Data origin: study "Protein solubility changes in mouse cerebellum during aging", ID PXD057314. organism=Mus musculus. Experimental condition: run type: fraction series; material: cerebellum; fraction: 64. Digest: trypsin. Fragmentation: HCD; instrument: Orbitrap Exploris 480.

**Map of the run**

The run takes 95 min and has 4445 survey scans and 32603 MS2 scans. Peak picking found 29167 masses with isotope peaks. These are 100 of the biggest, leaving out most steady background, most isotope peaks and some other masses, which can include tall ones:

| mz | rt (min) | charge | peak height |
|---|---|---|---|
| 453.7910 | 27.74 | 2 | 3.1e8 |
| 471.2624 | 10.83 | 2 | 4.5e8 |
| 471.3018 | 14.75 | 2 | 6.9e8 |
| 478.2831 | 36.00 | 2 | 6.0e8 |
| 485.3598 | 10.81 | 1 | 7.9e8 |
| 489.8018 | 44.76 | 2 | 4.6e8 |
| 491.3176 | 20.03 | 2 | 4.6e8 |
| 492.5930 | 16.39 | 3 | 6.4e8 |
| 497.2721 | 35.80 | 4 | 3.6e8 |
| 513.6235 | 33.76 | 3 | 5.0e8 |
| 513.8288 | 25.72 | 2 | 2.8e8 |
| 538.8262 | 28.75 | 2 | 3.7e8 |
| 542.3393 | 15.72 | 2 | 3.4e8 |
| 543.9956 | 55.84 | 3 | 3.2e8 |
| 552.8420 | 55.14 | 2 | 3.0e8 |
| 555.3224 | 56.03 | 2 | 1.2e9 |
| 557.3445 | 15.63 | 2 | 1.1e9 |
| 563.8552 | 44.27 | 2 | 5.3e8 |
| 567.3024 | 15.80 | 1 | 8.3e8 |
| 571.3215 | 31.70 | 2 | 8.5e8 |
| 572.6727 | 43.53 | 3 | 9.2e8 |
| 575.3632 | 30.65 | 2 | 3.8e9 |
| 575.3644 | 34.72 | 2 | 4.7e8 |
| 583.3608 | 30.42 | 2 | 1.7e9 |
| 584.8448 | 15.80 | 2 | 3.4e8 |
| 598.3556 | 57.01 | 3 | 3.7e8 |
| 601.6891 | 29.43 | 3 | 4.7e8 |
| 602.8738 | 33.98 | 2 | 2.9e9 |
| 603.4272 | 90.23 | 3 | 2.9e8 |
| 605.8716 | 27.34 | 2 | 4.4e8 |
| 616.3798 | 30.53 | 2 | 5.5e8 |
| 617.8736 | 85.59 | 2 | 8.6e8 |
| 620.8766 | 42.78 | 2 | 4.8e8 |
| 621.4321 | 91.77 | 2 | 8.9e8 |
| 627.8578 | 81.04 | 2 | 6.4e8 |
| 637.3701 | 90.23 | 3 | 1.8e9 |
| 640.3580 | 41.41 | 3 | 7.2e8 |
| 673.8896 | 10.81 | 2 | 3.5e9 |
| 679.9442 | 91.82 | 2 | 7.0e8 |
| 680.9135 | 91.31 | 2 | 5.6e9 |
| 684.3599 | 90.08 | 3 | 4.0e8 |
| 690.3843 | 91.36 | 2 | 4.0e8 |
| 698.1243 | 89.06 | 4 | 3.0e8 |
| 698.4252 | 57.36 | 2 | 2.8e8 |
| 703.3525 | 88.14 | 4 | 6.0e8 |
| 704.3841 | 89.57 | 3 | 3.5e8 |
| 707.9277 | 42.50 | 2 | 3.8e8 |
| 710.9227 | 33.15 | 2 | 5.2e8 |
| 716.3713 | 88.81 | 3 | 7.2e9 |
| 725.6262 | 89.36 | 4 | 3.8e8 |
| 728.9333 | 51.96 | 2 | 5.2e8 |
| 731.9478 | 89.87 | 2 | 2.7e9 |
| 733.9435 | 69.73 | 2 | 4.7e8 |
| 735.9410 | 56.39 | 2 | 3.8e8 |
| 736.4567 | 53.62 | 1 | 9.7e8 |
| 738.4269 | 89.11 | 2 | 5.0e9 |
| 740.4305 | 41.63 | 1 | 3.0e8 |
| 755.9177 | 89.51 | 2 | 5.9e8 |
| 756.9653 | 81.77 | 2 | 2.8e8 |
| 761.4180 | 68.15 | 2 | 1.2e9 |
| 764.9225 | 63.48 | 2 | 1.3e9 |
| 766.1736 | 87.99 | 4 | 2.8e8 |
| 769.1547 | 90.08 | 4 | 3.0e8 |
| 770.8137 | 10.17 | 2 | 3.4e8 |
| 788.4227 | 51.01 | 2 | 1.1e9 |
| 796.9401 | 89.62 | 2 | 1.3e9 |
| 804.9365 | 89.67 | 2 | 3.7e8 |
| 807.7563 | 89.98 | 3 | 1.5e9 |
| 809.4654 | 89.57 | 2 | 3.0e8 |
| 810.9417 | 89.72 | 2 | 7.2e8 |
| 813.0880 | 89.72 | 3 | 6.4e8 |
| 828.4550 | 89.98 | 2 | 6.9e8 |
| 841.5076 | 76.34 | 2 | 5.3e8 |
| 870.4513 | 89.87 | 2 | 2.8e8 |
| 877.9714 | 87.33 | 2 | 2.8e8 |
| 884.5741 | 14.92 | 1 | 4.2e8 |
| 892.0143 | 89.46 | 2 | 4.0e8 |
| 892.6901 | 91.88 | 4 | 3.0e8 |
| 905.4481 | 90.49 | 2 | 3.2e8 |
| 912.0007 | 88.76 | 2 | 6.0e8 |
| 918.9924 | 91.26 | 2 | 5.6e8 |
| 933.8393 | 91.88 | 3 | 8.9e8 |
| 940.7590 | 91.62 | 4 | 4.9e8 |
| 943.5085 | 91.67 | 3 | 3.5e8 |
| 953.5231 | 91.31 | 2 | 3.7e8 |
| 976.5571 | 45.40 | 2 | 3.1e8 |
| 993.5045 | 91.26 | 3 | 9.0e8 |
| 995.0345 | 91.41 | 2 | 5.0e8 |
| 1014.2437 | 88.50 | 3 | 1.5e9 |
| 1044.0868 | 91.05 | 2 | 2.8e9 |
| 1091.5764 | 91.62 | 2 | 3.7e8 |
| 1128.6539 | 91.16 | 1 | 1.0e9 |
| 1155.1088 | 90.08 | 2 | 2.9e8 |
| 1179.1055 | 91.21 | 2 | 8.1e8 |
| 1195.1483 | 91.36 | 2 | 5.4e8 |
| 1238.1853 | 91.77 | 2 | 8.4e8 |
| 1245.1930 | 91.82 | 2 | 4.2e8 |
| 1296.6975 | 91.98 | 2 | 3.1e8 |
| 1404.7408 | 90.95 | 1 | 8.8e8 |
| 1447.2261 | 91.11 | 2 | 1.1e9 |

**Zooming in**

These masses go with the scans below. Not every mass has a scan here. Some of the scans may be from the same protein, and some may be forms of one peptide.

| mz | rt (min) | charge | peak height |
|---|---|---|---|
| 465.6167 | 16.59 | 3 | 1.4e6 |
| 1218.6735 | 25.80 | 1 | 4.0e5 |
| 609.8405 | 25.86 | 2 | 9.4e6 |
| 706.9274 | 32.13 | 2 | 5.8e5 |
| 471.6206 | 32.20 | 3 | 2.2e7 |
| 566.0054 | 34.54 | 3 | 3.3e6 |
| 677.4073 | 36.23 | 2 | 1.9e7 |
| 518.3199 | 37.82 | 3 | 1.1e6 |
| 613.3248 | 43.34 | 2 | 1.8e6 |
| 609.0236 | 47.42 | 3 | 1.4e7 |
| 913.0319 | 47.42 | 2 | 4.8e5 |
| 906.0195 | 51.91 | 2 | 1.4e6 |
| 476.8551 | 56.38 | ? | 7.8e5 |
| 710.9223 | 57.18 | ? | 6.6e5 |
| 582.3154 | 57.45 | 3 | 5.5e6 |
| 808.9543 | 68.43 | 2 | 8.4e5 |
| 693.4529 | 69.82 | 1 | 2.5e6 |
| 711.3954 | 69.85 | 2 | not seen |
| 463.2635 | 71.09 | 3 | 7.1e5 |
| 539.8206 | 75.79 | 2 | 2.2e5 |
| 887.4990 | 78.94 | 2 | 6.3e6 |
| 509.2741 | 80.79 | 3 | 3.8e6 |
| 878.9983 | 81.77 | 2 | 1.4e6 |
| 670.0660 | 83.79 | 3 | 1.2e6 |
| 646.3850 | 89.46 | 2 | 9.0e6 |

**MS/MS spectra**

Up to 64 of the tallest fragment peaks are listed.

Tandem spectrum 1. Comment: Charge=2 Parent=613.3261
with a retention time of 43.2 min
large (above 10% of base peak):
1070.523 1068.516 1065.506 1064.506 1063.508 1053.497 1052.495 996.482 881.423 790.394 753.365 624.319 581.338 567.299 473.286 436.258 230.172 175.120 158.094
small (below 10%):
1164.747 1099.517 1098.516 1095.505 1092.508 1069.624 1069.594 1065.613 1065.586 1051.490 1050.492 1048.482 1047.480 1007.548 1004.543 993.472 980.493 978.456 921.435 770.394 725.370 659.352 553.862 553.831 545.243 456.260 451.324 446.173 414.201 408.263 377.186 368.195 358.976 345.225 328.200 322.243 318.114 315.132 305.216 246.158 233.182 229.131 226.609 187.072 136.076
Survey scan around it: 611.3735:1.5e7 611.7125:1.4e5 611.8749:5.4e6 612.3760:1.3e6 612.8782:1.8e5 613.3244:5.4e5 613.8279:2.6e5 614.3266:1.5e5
Ion assignments: {"158.094": "y(1)-NH3", "175.120": "y(1)", "229.131": "y(2)-NH3", "246.158": "y(2)", "305.216": "whole tag", "315.132": "int. GEQ", "318.114": "int. MGE", "328.200": "y(3)-NH3", "345.225": "y(3)", "408.263": "a(1)", "414.201": "int. GEQV", "436.258": "b(1)", "446.173": "int. MGEQ", "456.260": "y(4)-NH3", "473.286": "y(4)", "567.299": "b(2)", "624.319": "b(3)", "659.352": "y(6)", "725.370": "a(4)", "753.365": "b(4)", "790.394": "y(7)", "881.423": "b(5)", "980.493": "b(6)"}
Putative peptide: [TMTpro]-MMGEQVAR
Conf.: firm

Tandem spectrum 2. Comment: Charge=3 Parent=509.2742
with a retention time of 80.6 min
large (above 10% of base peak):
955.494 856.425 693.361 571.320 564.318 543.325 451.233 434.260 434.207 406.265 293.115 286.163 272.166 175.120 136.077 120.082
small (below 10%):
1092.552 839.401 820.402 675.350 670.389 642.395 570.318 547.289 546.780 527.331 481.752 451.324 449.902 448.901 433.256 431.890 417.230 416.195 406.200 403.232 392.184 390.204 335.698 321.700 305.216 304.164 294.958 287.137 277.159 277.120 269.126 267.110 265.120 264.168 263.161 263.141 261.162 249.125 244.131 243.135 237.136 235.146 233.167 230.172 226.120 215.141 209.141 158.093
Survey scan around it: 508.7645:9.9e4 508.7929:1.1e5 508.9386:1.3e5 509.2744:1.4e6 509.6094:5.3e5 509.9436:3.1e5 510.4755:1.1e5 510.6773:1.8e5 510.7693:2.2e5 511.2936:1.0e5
Ion assignments: {"120.082": "immonium F", "136.077": "immonium Y", "158.093": "y(1)-NH3", "175.120": "y(1)", "209.141": "int. HV-CO", "215.141": "int. EL-CO", "226.120": "y(3)^2", "233.167": "int. LF-CO", "235.146": "int. VY-CO", "237.136": "int. HV", "243.135": "int. EL", "249.125": "int. FE-CO", "261.162": "int. LF", "263.141": "int. VY", "265.120": "int. YE-CO", "277.120": "int. FE", "277.159": "b(2)-H2O^2", "286.163": "b(2)^2", "287.137": "y(2)-NH3", "293.115": "int. YE", "304.164": "y(2)", "305.216": "whole tag", "335.698": "b(3)^2", "390.204": "int. ELF", "392.184": "int. VYE", "406.200": "int. YEL", "406.265": "a(1)", "417.230": "b(4)^2", "434.207": "y(3)-NH3", "434.260": "b(1)", "451.233": "y(3)", "481.752": "b(5)^2", "543.325": "a(2)", "546.780": "y(8)^2", "547.289": "y(4)-NH3", "564.318": "y(4)", "571.320": "b(2)", "642.395": "a(3)", "670.389": "b(3)", "675.350": "y(5)-H2O", "693.361": "y(5)", "839.401": "y(6)-NH3", "856.425": "y(6)", "955.494": "y(7)", "1092.552": "y(8)"}
Putative peptide: [TMTpro]-EHVYELFER
Conf.: firm

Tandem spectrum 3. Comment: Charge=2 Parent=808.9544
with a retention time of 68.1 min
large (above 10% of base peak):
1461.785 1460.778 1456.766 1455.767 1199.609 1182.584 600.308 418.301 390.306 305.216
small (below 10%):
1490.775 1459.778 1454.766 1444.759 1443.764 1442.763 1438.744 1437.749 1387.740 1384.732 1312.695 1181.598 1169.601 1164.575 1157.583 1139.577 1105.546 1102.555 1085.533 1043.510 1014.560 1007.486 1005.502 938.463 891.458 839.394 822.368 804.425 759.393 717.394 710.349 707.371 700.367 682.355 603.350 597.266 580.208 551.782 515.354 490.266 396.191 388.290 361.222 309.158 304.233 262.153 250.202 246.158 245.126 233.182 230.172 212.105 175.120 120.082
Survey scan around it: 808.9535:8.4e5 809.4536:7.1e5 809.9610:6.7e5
Ion assignments: {"175.120": "y(1)", "212.105": "int. PN", "245.126": "y(2)-NH3", "262.153": "y(2)", "305.216": "whole tag", "309.158": "int. PPN", "361.222": "y(3)", "390.306": "a(1)", "396.191": "int. PPNS", "418.301": "b(1)", "490.266": "y(4)", "515.354": "b(2)", "551.782": "y(10)^2", "597.266": "int. PPNSSN", "600.308": "y(11)^2", "603.350": "y(5)", "700.367": "y(6)-NH3", "717.394": "y(6)", "804.425": "y(7)", "891.458": "y(8)", "1005.502": "y(9)", "1014.560": "b(7)", "1085.533": "y(10)-NH3", "1102.555": "y(10)", "1181.598": "y(11)-H2O", "1182.584": "y(11)-NH3", "1199.609": "y(11)"}
Putative peptide: [TMTpro]-IPPNSSNLEVSR
Conf.: firm

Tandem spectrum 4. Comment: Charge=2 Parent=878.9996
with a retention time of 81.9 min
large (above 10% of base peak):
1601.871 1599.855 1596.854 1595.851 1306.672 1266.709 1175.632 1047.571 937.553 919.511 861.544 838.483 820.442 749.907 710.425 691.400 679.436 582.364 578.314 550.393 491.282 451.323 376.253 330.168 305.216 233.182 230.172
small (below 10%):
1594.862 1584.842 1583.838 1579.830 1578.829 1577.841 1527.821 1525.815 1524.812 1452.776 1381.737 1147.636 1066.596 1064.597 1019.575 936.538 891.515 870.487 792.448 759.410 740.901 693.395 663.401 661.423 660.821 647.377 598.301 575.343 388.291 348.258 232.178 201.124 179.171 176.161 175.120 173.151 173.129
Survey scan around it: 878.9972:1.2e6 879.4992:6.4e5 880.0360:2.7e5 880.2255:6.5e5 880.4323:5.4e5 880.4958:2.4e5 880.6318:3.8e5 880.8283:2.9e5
Ion assignments: {"173.129": "int. SL-CO", "201.124": "int. SL", "305.216": "whole tag", "330.168": "int. SLE", "348.258": "a(1)", "376.253": "b(1)", "451.323": "y(1)", "491.282": "b(2)", "578.314": "b(3)", "582.364": "y(2)", "663.401": "a(4)", "691.400": "b(4)", "693.395": "y(3)-NH3", "710.425": "y(3)", "792.448": "a(5)", "820.442": "b(5)", "838.483": "y(4)", "870.487": "precursor-NH3^2", "891.515": "a(6)", "919.511": "b(6)", "937.553": "y(5)", "1019.575": "a(7)", "1047.571": "b(7)", "1066.596": "y(6)", "1147.636": "a(8)", "1175.632": "b(8)", "1266.709": "y(8)", "1306.672": "b(9)", "1381.737": "y(9)"}
Putative peptide: [TMTpro]-ADSLEVQQMK[TMTpro]
Conf.: firm

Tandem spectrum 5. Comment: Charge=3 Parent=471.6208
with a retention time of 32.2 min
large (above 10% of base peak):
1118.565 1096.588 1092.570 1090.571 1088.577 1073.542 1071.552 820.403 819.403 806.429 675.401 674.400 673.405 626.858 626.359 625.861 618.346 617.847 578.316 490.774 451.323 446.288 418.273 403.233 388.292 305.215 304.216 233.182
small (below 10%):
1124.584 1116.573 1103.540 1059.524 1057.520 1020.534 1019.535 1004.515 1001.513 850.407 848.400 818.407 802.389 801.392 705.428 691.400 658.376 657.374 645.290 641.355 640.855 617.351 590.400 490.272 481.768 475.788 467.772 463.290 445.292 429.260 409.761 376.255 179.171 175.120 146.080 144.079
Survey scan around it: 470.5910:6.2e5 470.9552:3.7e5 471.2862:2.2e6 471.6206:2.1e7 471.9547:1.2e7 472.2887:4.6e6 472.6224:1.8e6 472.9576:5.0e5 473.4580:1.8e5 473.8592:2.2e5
Ion assignments: {"304.216": "y(2)^2", "305.215": "whole tag", "376.255": "b(1)", "409.761": "y(4)-NH3^2", "418.273": "y(4)^2", "451.323": "y(1)", "463.290": "b(2)", "475.788": "y(5)^2", "481.768": "b(6)^2", "578.316": "b(3)", "590.400": "y(2)-NH3", "691.400": "b(4)", "705.428": "y(3)-NH3", "806.429": "b(5)"}
Putative peptide: [TMTpro]-ASDLDRK[TMTpro]
Conf.: firm

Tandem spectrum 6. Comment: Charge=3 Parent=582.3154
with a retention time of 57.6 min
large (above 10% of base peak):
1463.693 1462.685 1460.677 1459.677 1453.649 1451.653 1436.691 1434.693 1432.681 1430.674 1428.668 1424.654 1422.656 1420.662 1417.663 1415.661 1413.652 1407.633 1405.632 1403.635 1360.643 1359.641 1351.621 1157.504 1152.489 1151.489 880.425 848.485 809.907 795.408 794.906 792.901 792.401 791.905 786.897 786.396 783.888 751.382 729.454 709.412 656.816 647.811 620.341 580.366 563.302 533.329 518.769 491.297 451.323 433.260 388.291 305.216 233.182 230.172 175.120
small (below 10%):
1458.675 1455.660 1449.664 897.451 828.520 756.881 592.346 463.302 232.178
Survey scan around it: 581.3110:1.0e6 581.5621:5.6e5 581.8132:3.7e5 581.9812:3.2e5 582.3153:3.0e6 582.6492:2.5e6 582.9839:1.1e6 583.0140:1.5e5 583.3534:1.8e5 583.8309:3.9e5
Ion assignments: {"305.216": "whole tag", "433.260": "y(4)^2", "451.323": "y(1)", "463.302": "a(1)", "491.297": "b(1)", "518.769": "b(5)^2", "563.302": "y(6)^2", "580.366": "y(2)", "592.346": "a(2)", "620.341": "b(2)", "647.811": "b(7)^2", "709.412": "y(3)", "751.382": "b(3)", "848.485": "y(4)-NH3", "880.425": "b(4)"}
Putative peptide: [TMTpro]-WEMEREEK[TMTpro]
Conf.: firm

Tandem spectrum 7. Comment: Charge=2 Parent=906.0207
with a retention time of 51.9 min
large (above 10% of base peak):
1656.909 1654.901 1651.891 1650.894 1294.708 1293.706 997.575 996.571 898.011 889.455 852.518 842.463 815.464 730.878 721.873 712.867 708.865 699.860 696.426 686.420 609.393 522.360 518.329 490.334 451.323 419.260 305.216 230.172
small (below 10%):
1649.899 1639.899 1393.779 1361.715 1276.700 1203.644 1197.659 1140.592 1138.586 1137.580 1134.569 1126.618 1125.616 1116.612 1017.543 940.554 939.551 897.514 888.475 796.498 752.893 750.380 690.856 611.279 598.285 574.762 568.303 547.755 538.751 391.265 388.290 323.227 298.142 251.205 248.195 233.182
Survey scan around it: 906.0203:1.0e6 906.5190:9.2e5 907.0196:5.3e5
Ion assignments: {"298.142": "int. PAE", "305.216": "whole tag", "391.265": "a(1)", "419.260": "b(1)", "451.323": "y(1)", "490.334": "a(2)", "518.329": "b(2)", "522.360": "y(2)", "609.393": "y(3)", "686.420": "b(4)", "696.426": "y(4)", "815.464": "b(5)", "852.518": "y(6)", "939.551": "y(7)", "940.554": "y(7) isotope", "996.571": "y(8)", "997.575": "y(8) isotope", "1125.616": "y(9)", "1293.706": "y(11)"}
Putative peptide: [TMTpro]-NVPAEGSGVSSAK[TMTpro]
Conf.: firm

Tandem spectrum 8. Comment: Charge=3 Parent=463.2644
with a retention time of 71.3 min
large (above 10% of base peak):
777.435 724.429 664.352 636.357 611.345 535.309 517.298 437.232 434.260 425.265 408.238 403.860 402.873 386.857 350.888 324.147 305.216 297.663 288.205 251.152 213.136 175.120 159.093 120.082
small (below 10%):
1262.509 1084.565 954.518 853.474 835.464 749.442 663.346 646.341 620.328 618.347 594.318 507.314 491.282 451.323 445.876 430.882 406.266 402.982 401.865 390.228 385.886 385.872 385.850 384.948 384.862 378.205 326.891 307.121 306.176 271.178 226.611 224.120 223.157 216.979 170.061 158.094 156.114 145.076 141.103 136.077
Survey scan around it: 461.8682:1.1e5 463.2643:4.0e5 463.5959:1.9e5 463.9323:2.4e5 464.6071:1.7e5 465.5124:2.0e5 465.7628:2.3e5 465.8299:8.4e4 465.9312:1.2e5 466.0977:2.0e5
Ion assignments: {"158.094": "y(1)-NH3", "159.093": "immonium W", "175.120": "y(1)", "213.136": "y(3)^2", "223.157": "int. HL-CO", "251.152": "int. HL", "271.178": "y(2)-NH3", "288.205": "y(2)", "297.663": "y(4)-NH3^2", "305.216": "whole tag", "306.176": "y(4)^2", "324.147": "int. WH", "406.266": "a(1)", "408.238": "y(3)-NH3", "425.265": "y(3)", "434.260": "b(1)", "437.232": "int. IWH", "507.314": "a(2)", "517.298": "b(2)-H2O", "535.309": "b(2)", "594.318": "y(4)-NH3", "611.345": "y(4)", "636.357": "a(3)", "646.341": "b(3)-H2O", "664.352": "b(3)", "724.429": "y(5)", "749.442": "a(4)", "777.435": "b(4)", "835.464": "y(6)-H2O", "853.474": "y(6)", "954.518": "y(7)"}
Putative peptide: [TMTpro]-ETEIWHLR
Conf.: firm

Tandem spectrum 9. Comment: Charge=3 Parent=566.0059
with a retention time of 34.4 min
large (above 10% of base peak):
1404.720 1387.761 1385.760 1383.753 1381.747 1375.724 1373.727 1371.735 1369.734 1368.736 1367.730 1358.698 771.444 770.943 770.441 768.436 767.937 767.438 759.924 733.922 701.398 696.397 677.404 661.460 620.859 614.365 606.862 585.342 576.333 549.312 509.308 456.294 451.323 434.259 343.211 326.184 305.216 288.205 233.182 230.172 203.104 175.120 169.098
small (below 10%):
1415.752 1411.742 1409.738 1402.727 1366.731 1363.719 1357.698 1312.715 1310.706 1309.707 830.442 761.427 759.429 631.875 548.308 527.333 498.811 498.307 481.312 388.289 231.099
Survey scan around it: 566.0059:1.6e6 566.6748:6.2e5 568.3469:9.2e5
Ion assignments: {"175.120": "y(1)", "305.216": "whole tag", "326.184": "y(3)-NH3", "343.211": "y(3)", "434.259": "b(1)", "456.294": "y(4)", "498.307": "b(3)^2", "498.811": "b(3)^2 isotope", "527.333": "y(5)", "576.333": "b(5)-H2O^2", "585.342": "b(5)^2", "614.365": "y(6)", "620.859": "b(6)^2", "631.875": "y(9)^2", "677.404": "b(7)^2", "701.398": "y(7)", "830.442": "y(8)"}
Putative peptide: [TMTpro]-EK[TMTpro]ESSAIPAR
Conf.: firm

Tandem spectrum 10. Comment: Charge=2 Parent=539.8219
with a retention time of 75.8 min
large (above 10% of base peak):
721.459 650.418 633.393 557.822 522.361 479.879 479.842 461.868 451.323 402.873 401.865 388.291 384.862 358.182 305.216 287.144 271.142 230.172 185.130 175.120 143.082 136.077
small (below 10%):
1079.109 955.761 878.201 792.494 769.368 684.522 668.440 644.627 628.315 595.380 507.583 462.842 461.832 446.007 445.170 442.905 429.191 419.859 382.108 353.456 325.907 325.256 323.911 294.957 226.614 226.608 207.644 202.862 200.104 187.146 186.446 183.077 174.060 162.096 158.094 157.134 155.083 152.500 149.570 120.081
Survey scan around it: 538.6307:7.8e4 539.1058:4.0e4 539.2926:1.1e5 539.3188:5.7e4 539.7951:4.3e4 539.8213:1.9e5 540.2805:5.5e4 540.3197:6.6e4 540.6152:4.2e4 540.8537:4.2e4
Ion assignments: {"174.060": "b(1)", "271.142": "int. AAQ", "287.144": "b(2)", "305.216": "whole tag", "358.182": "b(3)", "451.323": "y(1)", "522.361": "y(2)", "628.315": "b(6)", "633.393": "y(3)-NH3", "650.418": "y(3)", "721.459": "y(4)", "792.494": "y(5)"}
Putative peptide: [Acetyl]-MIAAQAK[TMTpro]
Conf.: firm

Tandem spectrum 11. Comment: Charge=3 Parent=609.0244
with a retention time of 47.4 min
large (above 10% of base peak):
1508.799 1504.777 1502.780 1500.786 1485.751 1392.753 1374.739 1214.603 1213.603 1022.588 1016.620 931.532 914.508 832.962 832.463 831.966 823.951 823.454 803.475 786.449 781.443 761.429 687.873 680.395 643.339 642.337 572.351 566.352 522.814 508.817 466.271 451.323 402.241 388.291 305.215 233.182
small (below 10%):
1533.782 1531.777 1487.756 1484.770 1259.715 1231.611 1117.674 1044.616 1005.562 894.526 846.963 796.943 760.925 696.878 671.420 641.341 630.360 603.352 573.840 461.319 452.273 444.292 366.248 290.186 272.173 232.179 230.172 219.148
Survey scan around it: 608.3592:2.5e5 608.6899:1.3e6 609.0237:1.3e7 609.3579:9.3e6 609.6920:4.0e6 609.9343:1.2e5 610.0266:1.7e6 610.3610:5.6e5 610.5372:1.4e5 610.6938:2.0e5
Ion assignments: {"305.215": "whole tag", "402.241": "b(4)^2", "451.323": "y(1)", "461.319": "b(1)", "466.271": "b(5)^2", "522.814": "b(6)^2", "566.352": "y(2)", "572.351": "b(2)-NH3", "603.352": "precursor-NH3^3", "630.360": "b(8)^2", "671.420": "b(3)-NH3", "680.395": "y(3)", "687.873": "b(9)^2", "781.443": "y(4)", "786.449": "b(4)-NH3", "803.475": "b(4)", "894.526": "y(5)", "914.508": "b(5)-NH3", "931.532": "b(5)", "1005.562": "y(6)-NH3", "1016.620": "a(6)", "1022.588": "y(6)", "1044.616": "b(6)", "1259.715": "b(8)", "1374.739": "b(9)"}
Putative peptide: [TMTpro]-RQVDQLTNDK[TMTpro]
Conf.: firm

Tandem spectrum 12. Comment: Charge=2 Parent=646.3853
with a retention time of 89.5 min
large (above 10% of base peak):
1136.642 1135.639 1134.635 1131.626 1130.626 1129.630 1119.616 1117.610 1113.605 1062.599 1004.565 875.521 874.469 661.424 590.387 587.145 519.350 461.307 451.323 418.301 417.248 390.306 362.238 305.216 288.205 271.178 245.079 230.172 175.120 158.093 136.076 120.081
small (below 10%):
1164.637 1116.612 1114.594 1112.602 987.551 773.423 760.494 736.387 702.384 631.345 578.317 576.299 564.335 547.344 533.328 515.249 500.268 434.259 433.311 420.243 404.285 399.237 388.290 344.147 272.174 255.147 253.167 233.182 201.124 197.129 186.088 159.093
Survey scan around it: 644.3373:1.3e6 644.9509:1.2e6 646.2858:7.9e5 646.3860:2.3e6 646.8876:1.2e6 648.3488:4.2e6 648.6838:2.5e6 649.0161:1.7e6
Ion assignments: {"158.093": "y(1)-NH3", "175.120": "y(1)", "271.178": "y(2)-NH3", "288.205": "y(2)", "305.216": "whole tag", "344.147": "int. VDE", "390.306": "a(1)", "399.237": "y(3)-H2O", "417.248": "y(3)", "418.301": "b(1)", "515.249": "y(4)-NH3", "519.350": "b(2)", "590.387": "b(3)", "631.345": "y(5)", "661.424": "b(4)", "702.384": "y(6)", "760.494": "b(5)", "773.423": "y(7)", "874.469": "y(8)", "875.521": "b(6)", "1004.565": "b(7)"}
Putative peptide: [TMTpro]-LTAAVDELR
Conf.: firm

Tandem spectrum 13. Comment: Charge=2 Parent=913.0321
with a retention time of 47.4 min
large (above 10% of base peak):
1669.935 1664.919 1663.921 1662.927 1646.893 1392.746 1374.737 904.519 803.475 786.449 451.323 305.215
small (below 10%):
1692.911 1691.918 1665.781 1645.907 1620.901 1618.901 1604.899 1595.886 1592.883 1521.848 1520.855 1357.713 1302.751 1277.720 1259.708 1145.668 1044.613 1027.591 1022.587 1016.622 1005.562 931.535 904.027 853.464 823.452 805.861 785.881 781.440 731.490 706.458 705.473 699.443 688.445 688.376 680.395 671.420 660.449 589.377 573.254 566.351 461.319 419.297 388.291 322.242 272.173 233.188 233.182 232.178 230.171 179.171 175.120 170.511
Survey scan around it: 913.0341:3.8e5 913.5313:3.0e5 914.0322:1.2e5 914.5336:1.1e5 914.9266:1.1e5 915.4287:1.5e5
Same neutral mass as scan 11, in a different charge state and at about the same time. Shared peaks include scan 11's b(6), b(8), b(9), y(1), y(2), y(3), y(4) and y(6).
Ion assignments: {"305.215": "whole tag", "451.323": "y(1)", "461.319": "b(1)", "566.351": "y(2)", "589.377": "b(2)", "660.449": "a(3)", "671.420": "b(3)-NH3", "680.395": "y(3)", "688.445": "b(3)", "781.440": "y(4)", "786.449": "b(4)-NH3", "803.475": "b(4)", "904.027": "precursor-H2O^2", "904.519": "precursor-NH3^2", "931.535": "b(5)", "1005.562": "y(6)-NH3", "1016.622": "a(6)", "1022.587": "y(6)", "1027.591": "b(6)-NH3", "1044.613": "b(6)", "1145.668": "b(7)", "1259.708": "b(8)", "1357.713": "b(9)-NH3", "1374.737": "b(9)"}
Putative peptide: [TMTpro]-RQVDQLTNDK[TMTpro]
Conf.: firm

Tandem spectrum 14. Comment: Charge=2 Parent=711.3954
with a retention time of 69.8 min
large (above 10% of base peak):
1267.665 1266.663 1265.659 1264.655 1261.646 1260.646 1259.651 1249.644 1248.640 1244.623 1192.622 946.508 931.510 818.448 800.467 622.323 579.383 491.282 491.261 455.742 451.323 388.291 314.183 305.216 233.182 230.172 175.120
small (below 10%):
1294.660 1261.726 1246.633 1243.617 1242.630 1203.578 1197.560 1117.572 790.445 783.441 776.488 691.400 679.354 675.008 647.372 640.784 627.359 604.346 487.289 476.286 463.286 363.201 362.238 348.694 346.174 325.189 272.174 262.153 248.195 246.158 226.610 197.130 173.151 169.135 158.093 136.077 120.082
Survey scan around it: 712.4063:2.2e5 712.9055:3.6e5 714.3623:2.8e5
Ion assignments: {"158.093": "y(1)-NH3", "175.120": "y(1)", "262.153": "y(2)", "305.216": "whole tag", "346.174": "y(3)-NH3", "362.238": "b(1)", "363.201": "y(3)", "463.286": "a(2)", "476.286": "y(4)", "491.282": "b(2)", "604.346": "y(5)", "622.323": "b(3)", "783.441": "y(7)-NH3", "800.467": "y(7)", "818.448": "b(5)", "931.510": "y(8)", "946.508": "b(6)"}
Putative peptide: [TMTpro]-GEMPVQLTSR
Conf.: firm

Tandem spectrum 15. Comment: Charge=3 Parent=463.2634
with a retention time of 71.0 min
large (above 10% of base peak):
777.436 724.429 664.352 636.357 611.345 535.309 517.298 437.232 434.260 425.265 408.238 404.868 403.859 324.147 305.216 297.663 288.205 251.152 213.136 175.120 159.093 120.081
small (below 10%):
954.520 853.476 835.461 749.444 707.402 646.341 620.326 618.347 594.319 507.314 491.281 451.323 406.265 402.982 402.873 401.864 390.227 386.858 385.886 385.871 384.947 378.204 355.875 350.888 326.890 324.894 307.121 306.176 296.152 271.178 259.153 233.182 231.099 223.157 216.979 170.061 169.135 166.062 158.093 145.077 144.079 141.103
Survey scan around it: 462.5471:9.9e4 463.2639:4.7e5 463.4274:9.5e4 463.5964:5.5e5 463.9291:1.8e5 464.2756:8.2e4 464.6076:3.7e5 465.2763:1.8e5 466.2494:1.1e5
Same precursor as scan 8 and at about the same time. Recurring here: scan 8's y(2), y(3), y(3)^2, y(4), y(4)^2, y(5), y(6) and y(7).
Ion assignments: {"158.093": "y(1)-NH3", "159.093": "immonium W", "175.120": "y(1)", "213.136": "y(3)^2", "223.157": "int. HL-CO", "231.099": "int. TE", "251.152": "int. HL", "271.178": "y(2)-NH3", "288.205": "y(2)", "296.152": "int. WH-CO", "297.663": "y(4)-NH3^2", "305.216": "whole tag", "306.176": "y(4)^2", "324.147": "int. WH", "406.265": "a(1)", "408.238": "y(3)-NH3", "425.265": "y(3)", "434.260": "b(1)", "437.232": "int. IWH", "507.314": "a(2)", "517.298": "b(2)-H2O", "535.309": "b(2)", "594.319": "y(4)-NH3", "611.345": "y(4)", "636.357": "a(3)", "646.341": "b(3)-H2O", "664.352": "b(3)", "707.402": "y(5)-NH3", "724.429": "y(5)", "749.444": "a(4)", "777.436": "b(4)", "835.461": "y(6)-H2O", "853.476": "y(6)", "954.520": "y(7)"}
Putative peptide: [TMTpro]-ETEIWHLR
Conf.: firm

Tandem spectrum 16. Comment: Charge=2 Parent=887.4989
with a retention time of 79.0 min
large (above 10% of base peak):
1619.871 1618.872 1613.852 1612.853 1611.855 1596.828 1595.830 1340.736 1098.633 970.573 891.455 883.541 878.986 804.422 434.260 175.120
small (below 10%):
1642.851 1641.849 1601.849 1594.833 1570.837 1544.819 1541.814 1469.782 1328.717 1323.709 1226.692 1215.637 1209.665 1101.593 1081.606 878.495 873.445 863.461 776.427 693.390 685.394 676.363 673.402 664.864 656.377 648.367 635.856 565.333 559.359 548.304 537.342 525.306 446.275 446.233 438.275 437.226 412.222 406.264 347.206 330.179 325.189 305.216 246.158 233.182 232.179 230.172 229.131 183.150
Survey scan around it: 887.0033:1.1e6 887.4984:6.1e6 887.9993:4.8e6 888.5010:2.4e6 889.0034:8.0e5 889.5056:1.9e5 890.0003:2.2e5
Ion assignments: {"175.120": "y(1)", "229.131": "y(2)-NH3", "246.158": "y(2)", "305.216": "whole tag", "325.189": "int. PIN", "330.179": "y(3)-NH3", "347.206": "y(3)", "406.264": "a(1)", "412.222": "int. SPIN", "434.260": "b(1)", "438.275": "int. PINI", "446.275": "y(4)", "537.342": "int. PINIV", "548.304": "b(2)", "559.359": "y(5)", "648.367": "a(3)", "656.377": "y(6)-NH3", "673.402": "y(6)", "676.363": "b(3)", "776.427": "a(4)", "804.422": "b(4)", "863.461": "a(5)", "873.445": "b(5)-H2O", "878.495": "precursor-H2O^2", "878.986": "precursor-NH3^2", "883.541": "y(8)", "891.455": "b(5)", "970.573": "y(9)", "1081.606": "y(10)-NH3", "1098.633": "y(10)", "1101.593": "b(7)", "1209.665": "y(11)-NH3", "1215.637": "b(8)", "1226.692": "y(11)", "1323.709": "y(12)-NH3", "1328.717": "b(9)", "1340.736": "y(12)"}
Putative peptide: [TMTpro]-ENQQSPINIVTAR
Conf.: firm

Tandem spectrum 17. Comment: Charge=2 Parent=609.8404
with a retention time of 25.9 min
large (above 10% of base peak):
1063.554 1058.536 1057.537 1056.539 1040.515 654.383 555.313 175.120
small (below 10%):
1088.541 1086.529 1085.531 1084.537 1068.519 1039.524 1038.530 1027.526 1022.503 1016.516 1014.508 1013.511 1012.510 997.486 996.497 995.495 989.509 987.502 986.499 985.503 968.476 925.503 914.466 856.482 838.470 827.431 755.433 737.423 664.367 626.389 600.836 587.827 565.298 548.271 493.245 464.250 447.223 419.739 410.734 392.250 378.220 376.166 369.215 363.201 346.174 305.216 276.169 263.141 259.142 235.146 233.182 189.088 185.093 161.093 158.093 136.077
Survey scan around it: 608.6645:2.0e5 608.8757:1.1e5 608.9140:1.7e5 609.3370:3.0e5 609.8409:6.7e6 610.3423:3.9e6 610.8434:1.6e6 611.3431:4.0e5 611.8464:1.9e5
Ion assignments: {"136.077": "immonium Y", "158.093": "y(1)-NH3", "175.120": "y(1)", "259.142": "y(2)-NH3", "276.169": "y(2)", "305.216": "whole tag", "346.174": "y(3)-NH3", "363.201": "y(3)", "392.250": "b(1)", "447.223": "y(4)-NH3", "464.250": "y(4)", "548.271": "y(5)-NH3", "555.313": "b(2)", "565.298": "y(5)", "600.836": "precursor-H2O^2", "626.389": "a(3)", "654.383": "b(3)", "664.367": "y(6)", "737.423": "b(4)-H2O", "755.433": "b(4)", "827.431": "y(7)", "838.470": "b(5)-H2O", "856.482": "b(5)", "925.503": "b(6)-H2O"}
Putative peptide: [TMTpro]-SYVTTSTR
Conf.: firm

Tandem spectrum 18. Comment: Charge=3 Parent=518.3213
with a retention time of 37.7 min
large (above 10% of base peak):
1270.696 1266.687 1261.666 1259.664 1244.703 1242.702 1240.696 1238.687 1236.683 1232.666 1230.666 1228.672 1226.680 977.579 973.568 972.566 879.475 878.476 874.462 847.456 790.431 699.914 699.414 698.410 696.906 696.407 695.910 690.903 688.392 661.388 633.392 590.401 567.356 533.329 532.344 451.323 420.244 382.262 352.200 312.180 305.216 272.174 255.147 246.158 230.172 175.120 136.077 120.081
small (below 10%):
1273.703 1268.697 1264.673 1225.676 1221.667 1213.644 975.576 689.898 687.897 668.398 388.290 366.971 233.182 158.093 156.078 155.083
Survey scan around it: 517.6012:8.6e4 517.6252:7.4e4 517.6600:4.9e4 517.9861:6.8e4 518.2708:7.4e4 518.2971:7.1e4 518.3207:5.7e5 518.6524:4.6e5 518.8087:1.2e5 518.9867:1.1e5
Ion assignments: {"158.093": "y(1)-NH3", "175.120": "y(1)", "305.216": "whole tag", "382.262": "y(4)^2", "420.244": "b(1)", "533.329": "b(2)", "567.356": "y(7)^2", "590.401": "y(2)-NH3", "633.392": "a(3)", "661.388": "b(3)", "790.431": "b(4)", "847.456": "b(5)"}
Putative peptide: [TMTpro]-DIQEGVK[TMTpro]R
Conf.: good

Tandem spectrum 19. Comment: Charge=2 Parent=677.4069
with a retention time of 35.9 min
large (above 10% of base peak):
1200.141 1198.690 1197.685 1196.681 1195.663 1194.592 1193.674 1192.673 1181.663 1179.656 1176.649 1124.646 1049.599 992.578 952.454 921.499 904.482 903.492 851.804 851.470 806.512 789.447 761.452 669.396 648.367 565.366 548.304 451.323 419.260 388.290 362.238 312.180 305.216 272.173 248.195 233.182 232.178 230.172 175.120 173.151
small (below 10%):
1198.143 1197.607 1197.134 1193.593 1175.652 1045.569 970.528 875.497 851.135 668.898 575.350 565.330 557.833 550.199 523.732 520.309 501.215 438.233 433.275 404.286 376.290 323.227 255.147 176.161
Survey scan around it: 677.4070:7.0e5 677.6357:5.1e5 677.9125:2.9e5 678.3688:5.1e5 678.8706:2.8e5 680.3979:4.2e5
Ion assignments: {"305.216": "whole tag", "362.238": "b(1)", "419.260": "b(2)", "451.323": "y(1)", "520.309": "a(3)", "548.304": "b(3)", "565.366": "y(2)", "668.898": "precursor-NH3^2", "669.396": "precursor-NH3^2 isotope", "761.452": "a(5)", "789.447": "b(5)", "806.512": "y(4)", "875.497": "a(6)", "903.492": "b(6)", "992.578": "y(6)"}
Putative peptide: [TMTpro]-GGEQINK[TMTpro]
Conf.: good

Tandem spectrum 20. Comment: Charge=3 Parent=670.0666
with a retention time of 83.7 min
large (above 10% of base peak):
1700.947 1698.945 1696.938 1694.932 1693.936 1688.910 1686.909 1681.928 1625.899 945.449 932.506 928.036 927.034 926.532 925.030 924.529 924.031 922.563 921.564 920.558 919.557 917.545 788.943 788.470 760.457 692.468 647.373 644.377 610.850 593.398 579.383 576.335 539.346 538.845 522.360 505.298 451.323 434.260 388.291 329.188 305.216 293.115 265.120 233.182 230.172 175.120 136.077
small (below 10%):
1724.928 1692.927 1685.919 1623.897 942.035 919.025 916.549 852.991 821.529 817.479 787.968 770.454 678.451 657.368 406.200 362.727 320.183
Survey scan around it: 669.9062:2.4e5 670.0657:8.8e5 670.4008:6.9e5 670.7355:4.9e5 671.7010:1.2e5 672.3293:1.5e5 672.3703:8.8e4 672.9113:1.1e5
Ion assignments: {"305.216": "whole tag", "434.260": "b(1)", "451.323": "y(1)", "505.298": "b(2)", "538.845": "y(6)^2", "539.346": "y(6)^2 isotope", "576.335": "b(3)", "579.383": "y(2)", "647.373": "b(4)", "678.451": "y(3)", "760.457": "b(5)", "787.968": "y(12)^2", "788.470": "y(12)^2 isotope", "817.479": "b(6)", "932.506": "b(7)"}
Putative peptide: [TMTpro]-EAAALGDIREVQK[TMTpro]
Conf.: firm

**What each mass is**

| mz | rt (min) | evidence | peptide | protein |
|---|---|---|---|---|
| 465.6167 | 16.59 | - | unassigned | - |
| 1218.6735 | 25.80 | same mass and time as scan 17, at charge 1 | [TMTpro]-SYVTTSTR | Vim |
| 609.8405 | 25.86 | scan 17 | [TMTpro]-SYVTTSTR | Vim |
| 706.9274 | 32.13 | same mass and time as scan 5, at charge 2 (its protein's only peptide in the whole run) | [TMTpro]-ASDLDRK[TMTpro] | Lamc1 (rests on one peptide) |
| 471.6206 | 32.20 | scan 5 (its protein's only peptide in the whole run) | [TMTpro]-ASDLDRK[TMTpro] | Lamc1 (rests on one peptide) |
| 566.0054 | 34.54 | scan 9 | [TMTpro]-EK[TMTpro]ESSAIPAR | Gripap1 |
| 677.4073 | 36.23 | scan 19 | [TMTpro]-GGEQINK[TMTpro] | Khsrp |
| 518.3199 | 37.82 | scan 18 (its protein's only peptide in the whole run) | [TMTpro]-DIQEGVK[TMTpro]R | Rpusd3 (rests on one peptide) |
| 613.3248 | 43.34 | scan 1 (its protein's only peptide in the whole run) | [TMTpro]-MMGEQVAR | Ptgr1 (rests on one peptide) |
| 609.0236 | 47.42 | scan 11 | [TMTpro]-RQVDQLTNDK[TMTpro] | Vim |
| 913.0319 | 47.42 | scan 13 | [TMTpro]-RQVDQLTNDK[TMTpro] | Vim |
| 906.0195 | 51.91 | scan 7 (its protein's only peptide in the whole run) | [TMTpro]-NVPAEGSGVSSAK[TMTpro] | Adra1a (rests on one peptide) |
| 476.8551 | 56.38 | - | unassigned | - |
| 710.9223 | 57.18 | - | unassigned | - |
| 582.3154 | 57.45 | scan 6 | [TMTpro]-WEMEREEK[TMTpro] | Gripap1 |
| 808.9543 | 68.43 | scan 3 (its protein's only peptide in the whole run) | [TMTpro]-IPPNSSNLEVSR | Ermn (rests on one peptide) |
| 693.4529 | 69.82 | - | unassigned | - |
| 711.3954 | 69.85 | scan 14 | [TMTpro]-GEMPVQLTSR | Ankrd40 |
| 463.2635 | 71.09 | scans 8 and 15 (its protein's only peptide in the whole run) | [TMTpro]-ETEIWHLR | Ccdc61 (rests on one peptide) |
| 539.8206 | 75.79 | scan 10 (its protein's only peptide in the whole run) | [Acetyl]-MIAAQAK[TMTpro] | Mab21l1 (or a close relative) (rests on one peptide) |
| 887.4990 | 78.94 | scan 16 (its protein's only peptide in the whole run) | [TMTpro]-ENQQSPINIVTAR | Ca4 (rests on one peptide) |
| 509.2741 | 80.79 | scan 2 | [TMTpro]-EHVYELFER | Sart3 |
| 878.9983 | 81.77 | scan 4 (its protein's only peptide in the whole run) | [TMTpro]-ADSLEVQQMK[TMTpro] | Nf2 (rests on one peptide) |
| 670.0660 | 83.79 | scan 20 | [TMTpro]-EAAALGDIREVQK[TMTpro] | Ankrd40 |
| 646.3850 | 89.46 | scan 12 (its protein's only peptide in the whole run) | [TMTpro]-LTAAVDELR | Pecr (rests on one peptide) |

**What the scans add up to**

- Scans 6 and 9: 2 peptides of GRIP1-associated protein 1 (Gripap1, Q8VD04). These scans cover residues 192-199 and 643-652 of its 806 residues.
- Scans 11, 13 and 17: 2 peptides of Vimentin (Vim, P20152). These scans cover residues 29-36 and 159-168 of its 466 residues.
- Scans 14 and 20: 2 peptides of Ankyrin repeat domain-containing protein 40 (Ankrd40, Q5SUE8). These scans cover residues 16-28 and 77-86 of its 363 residues.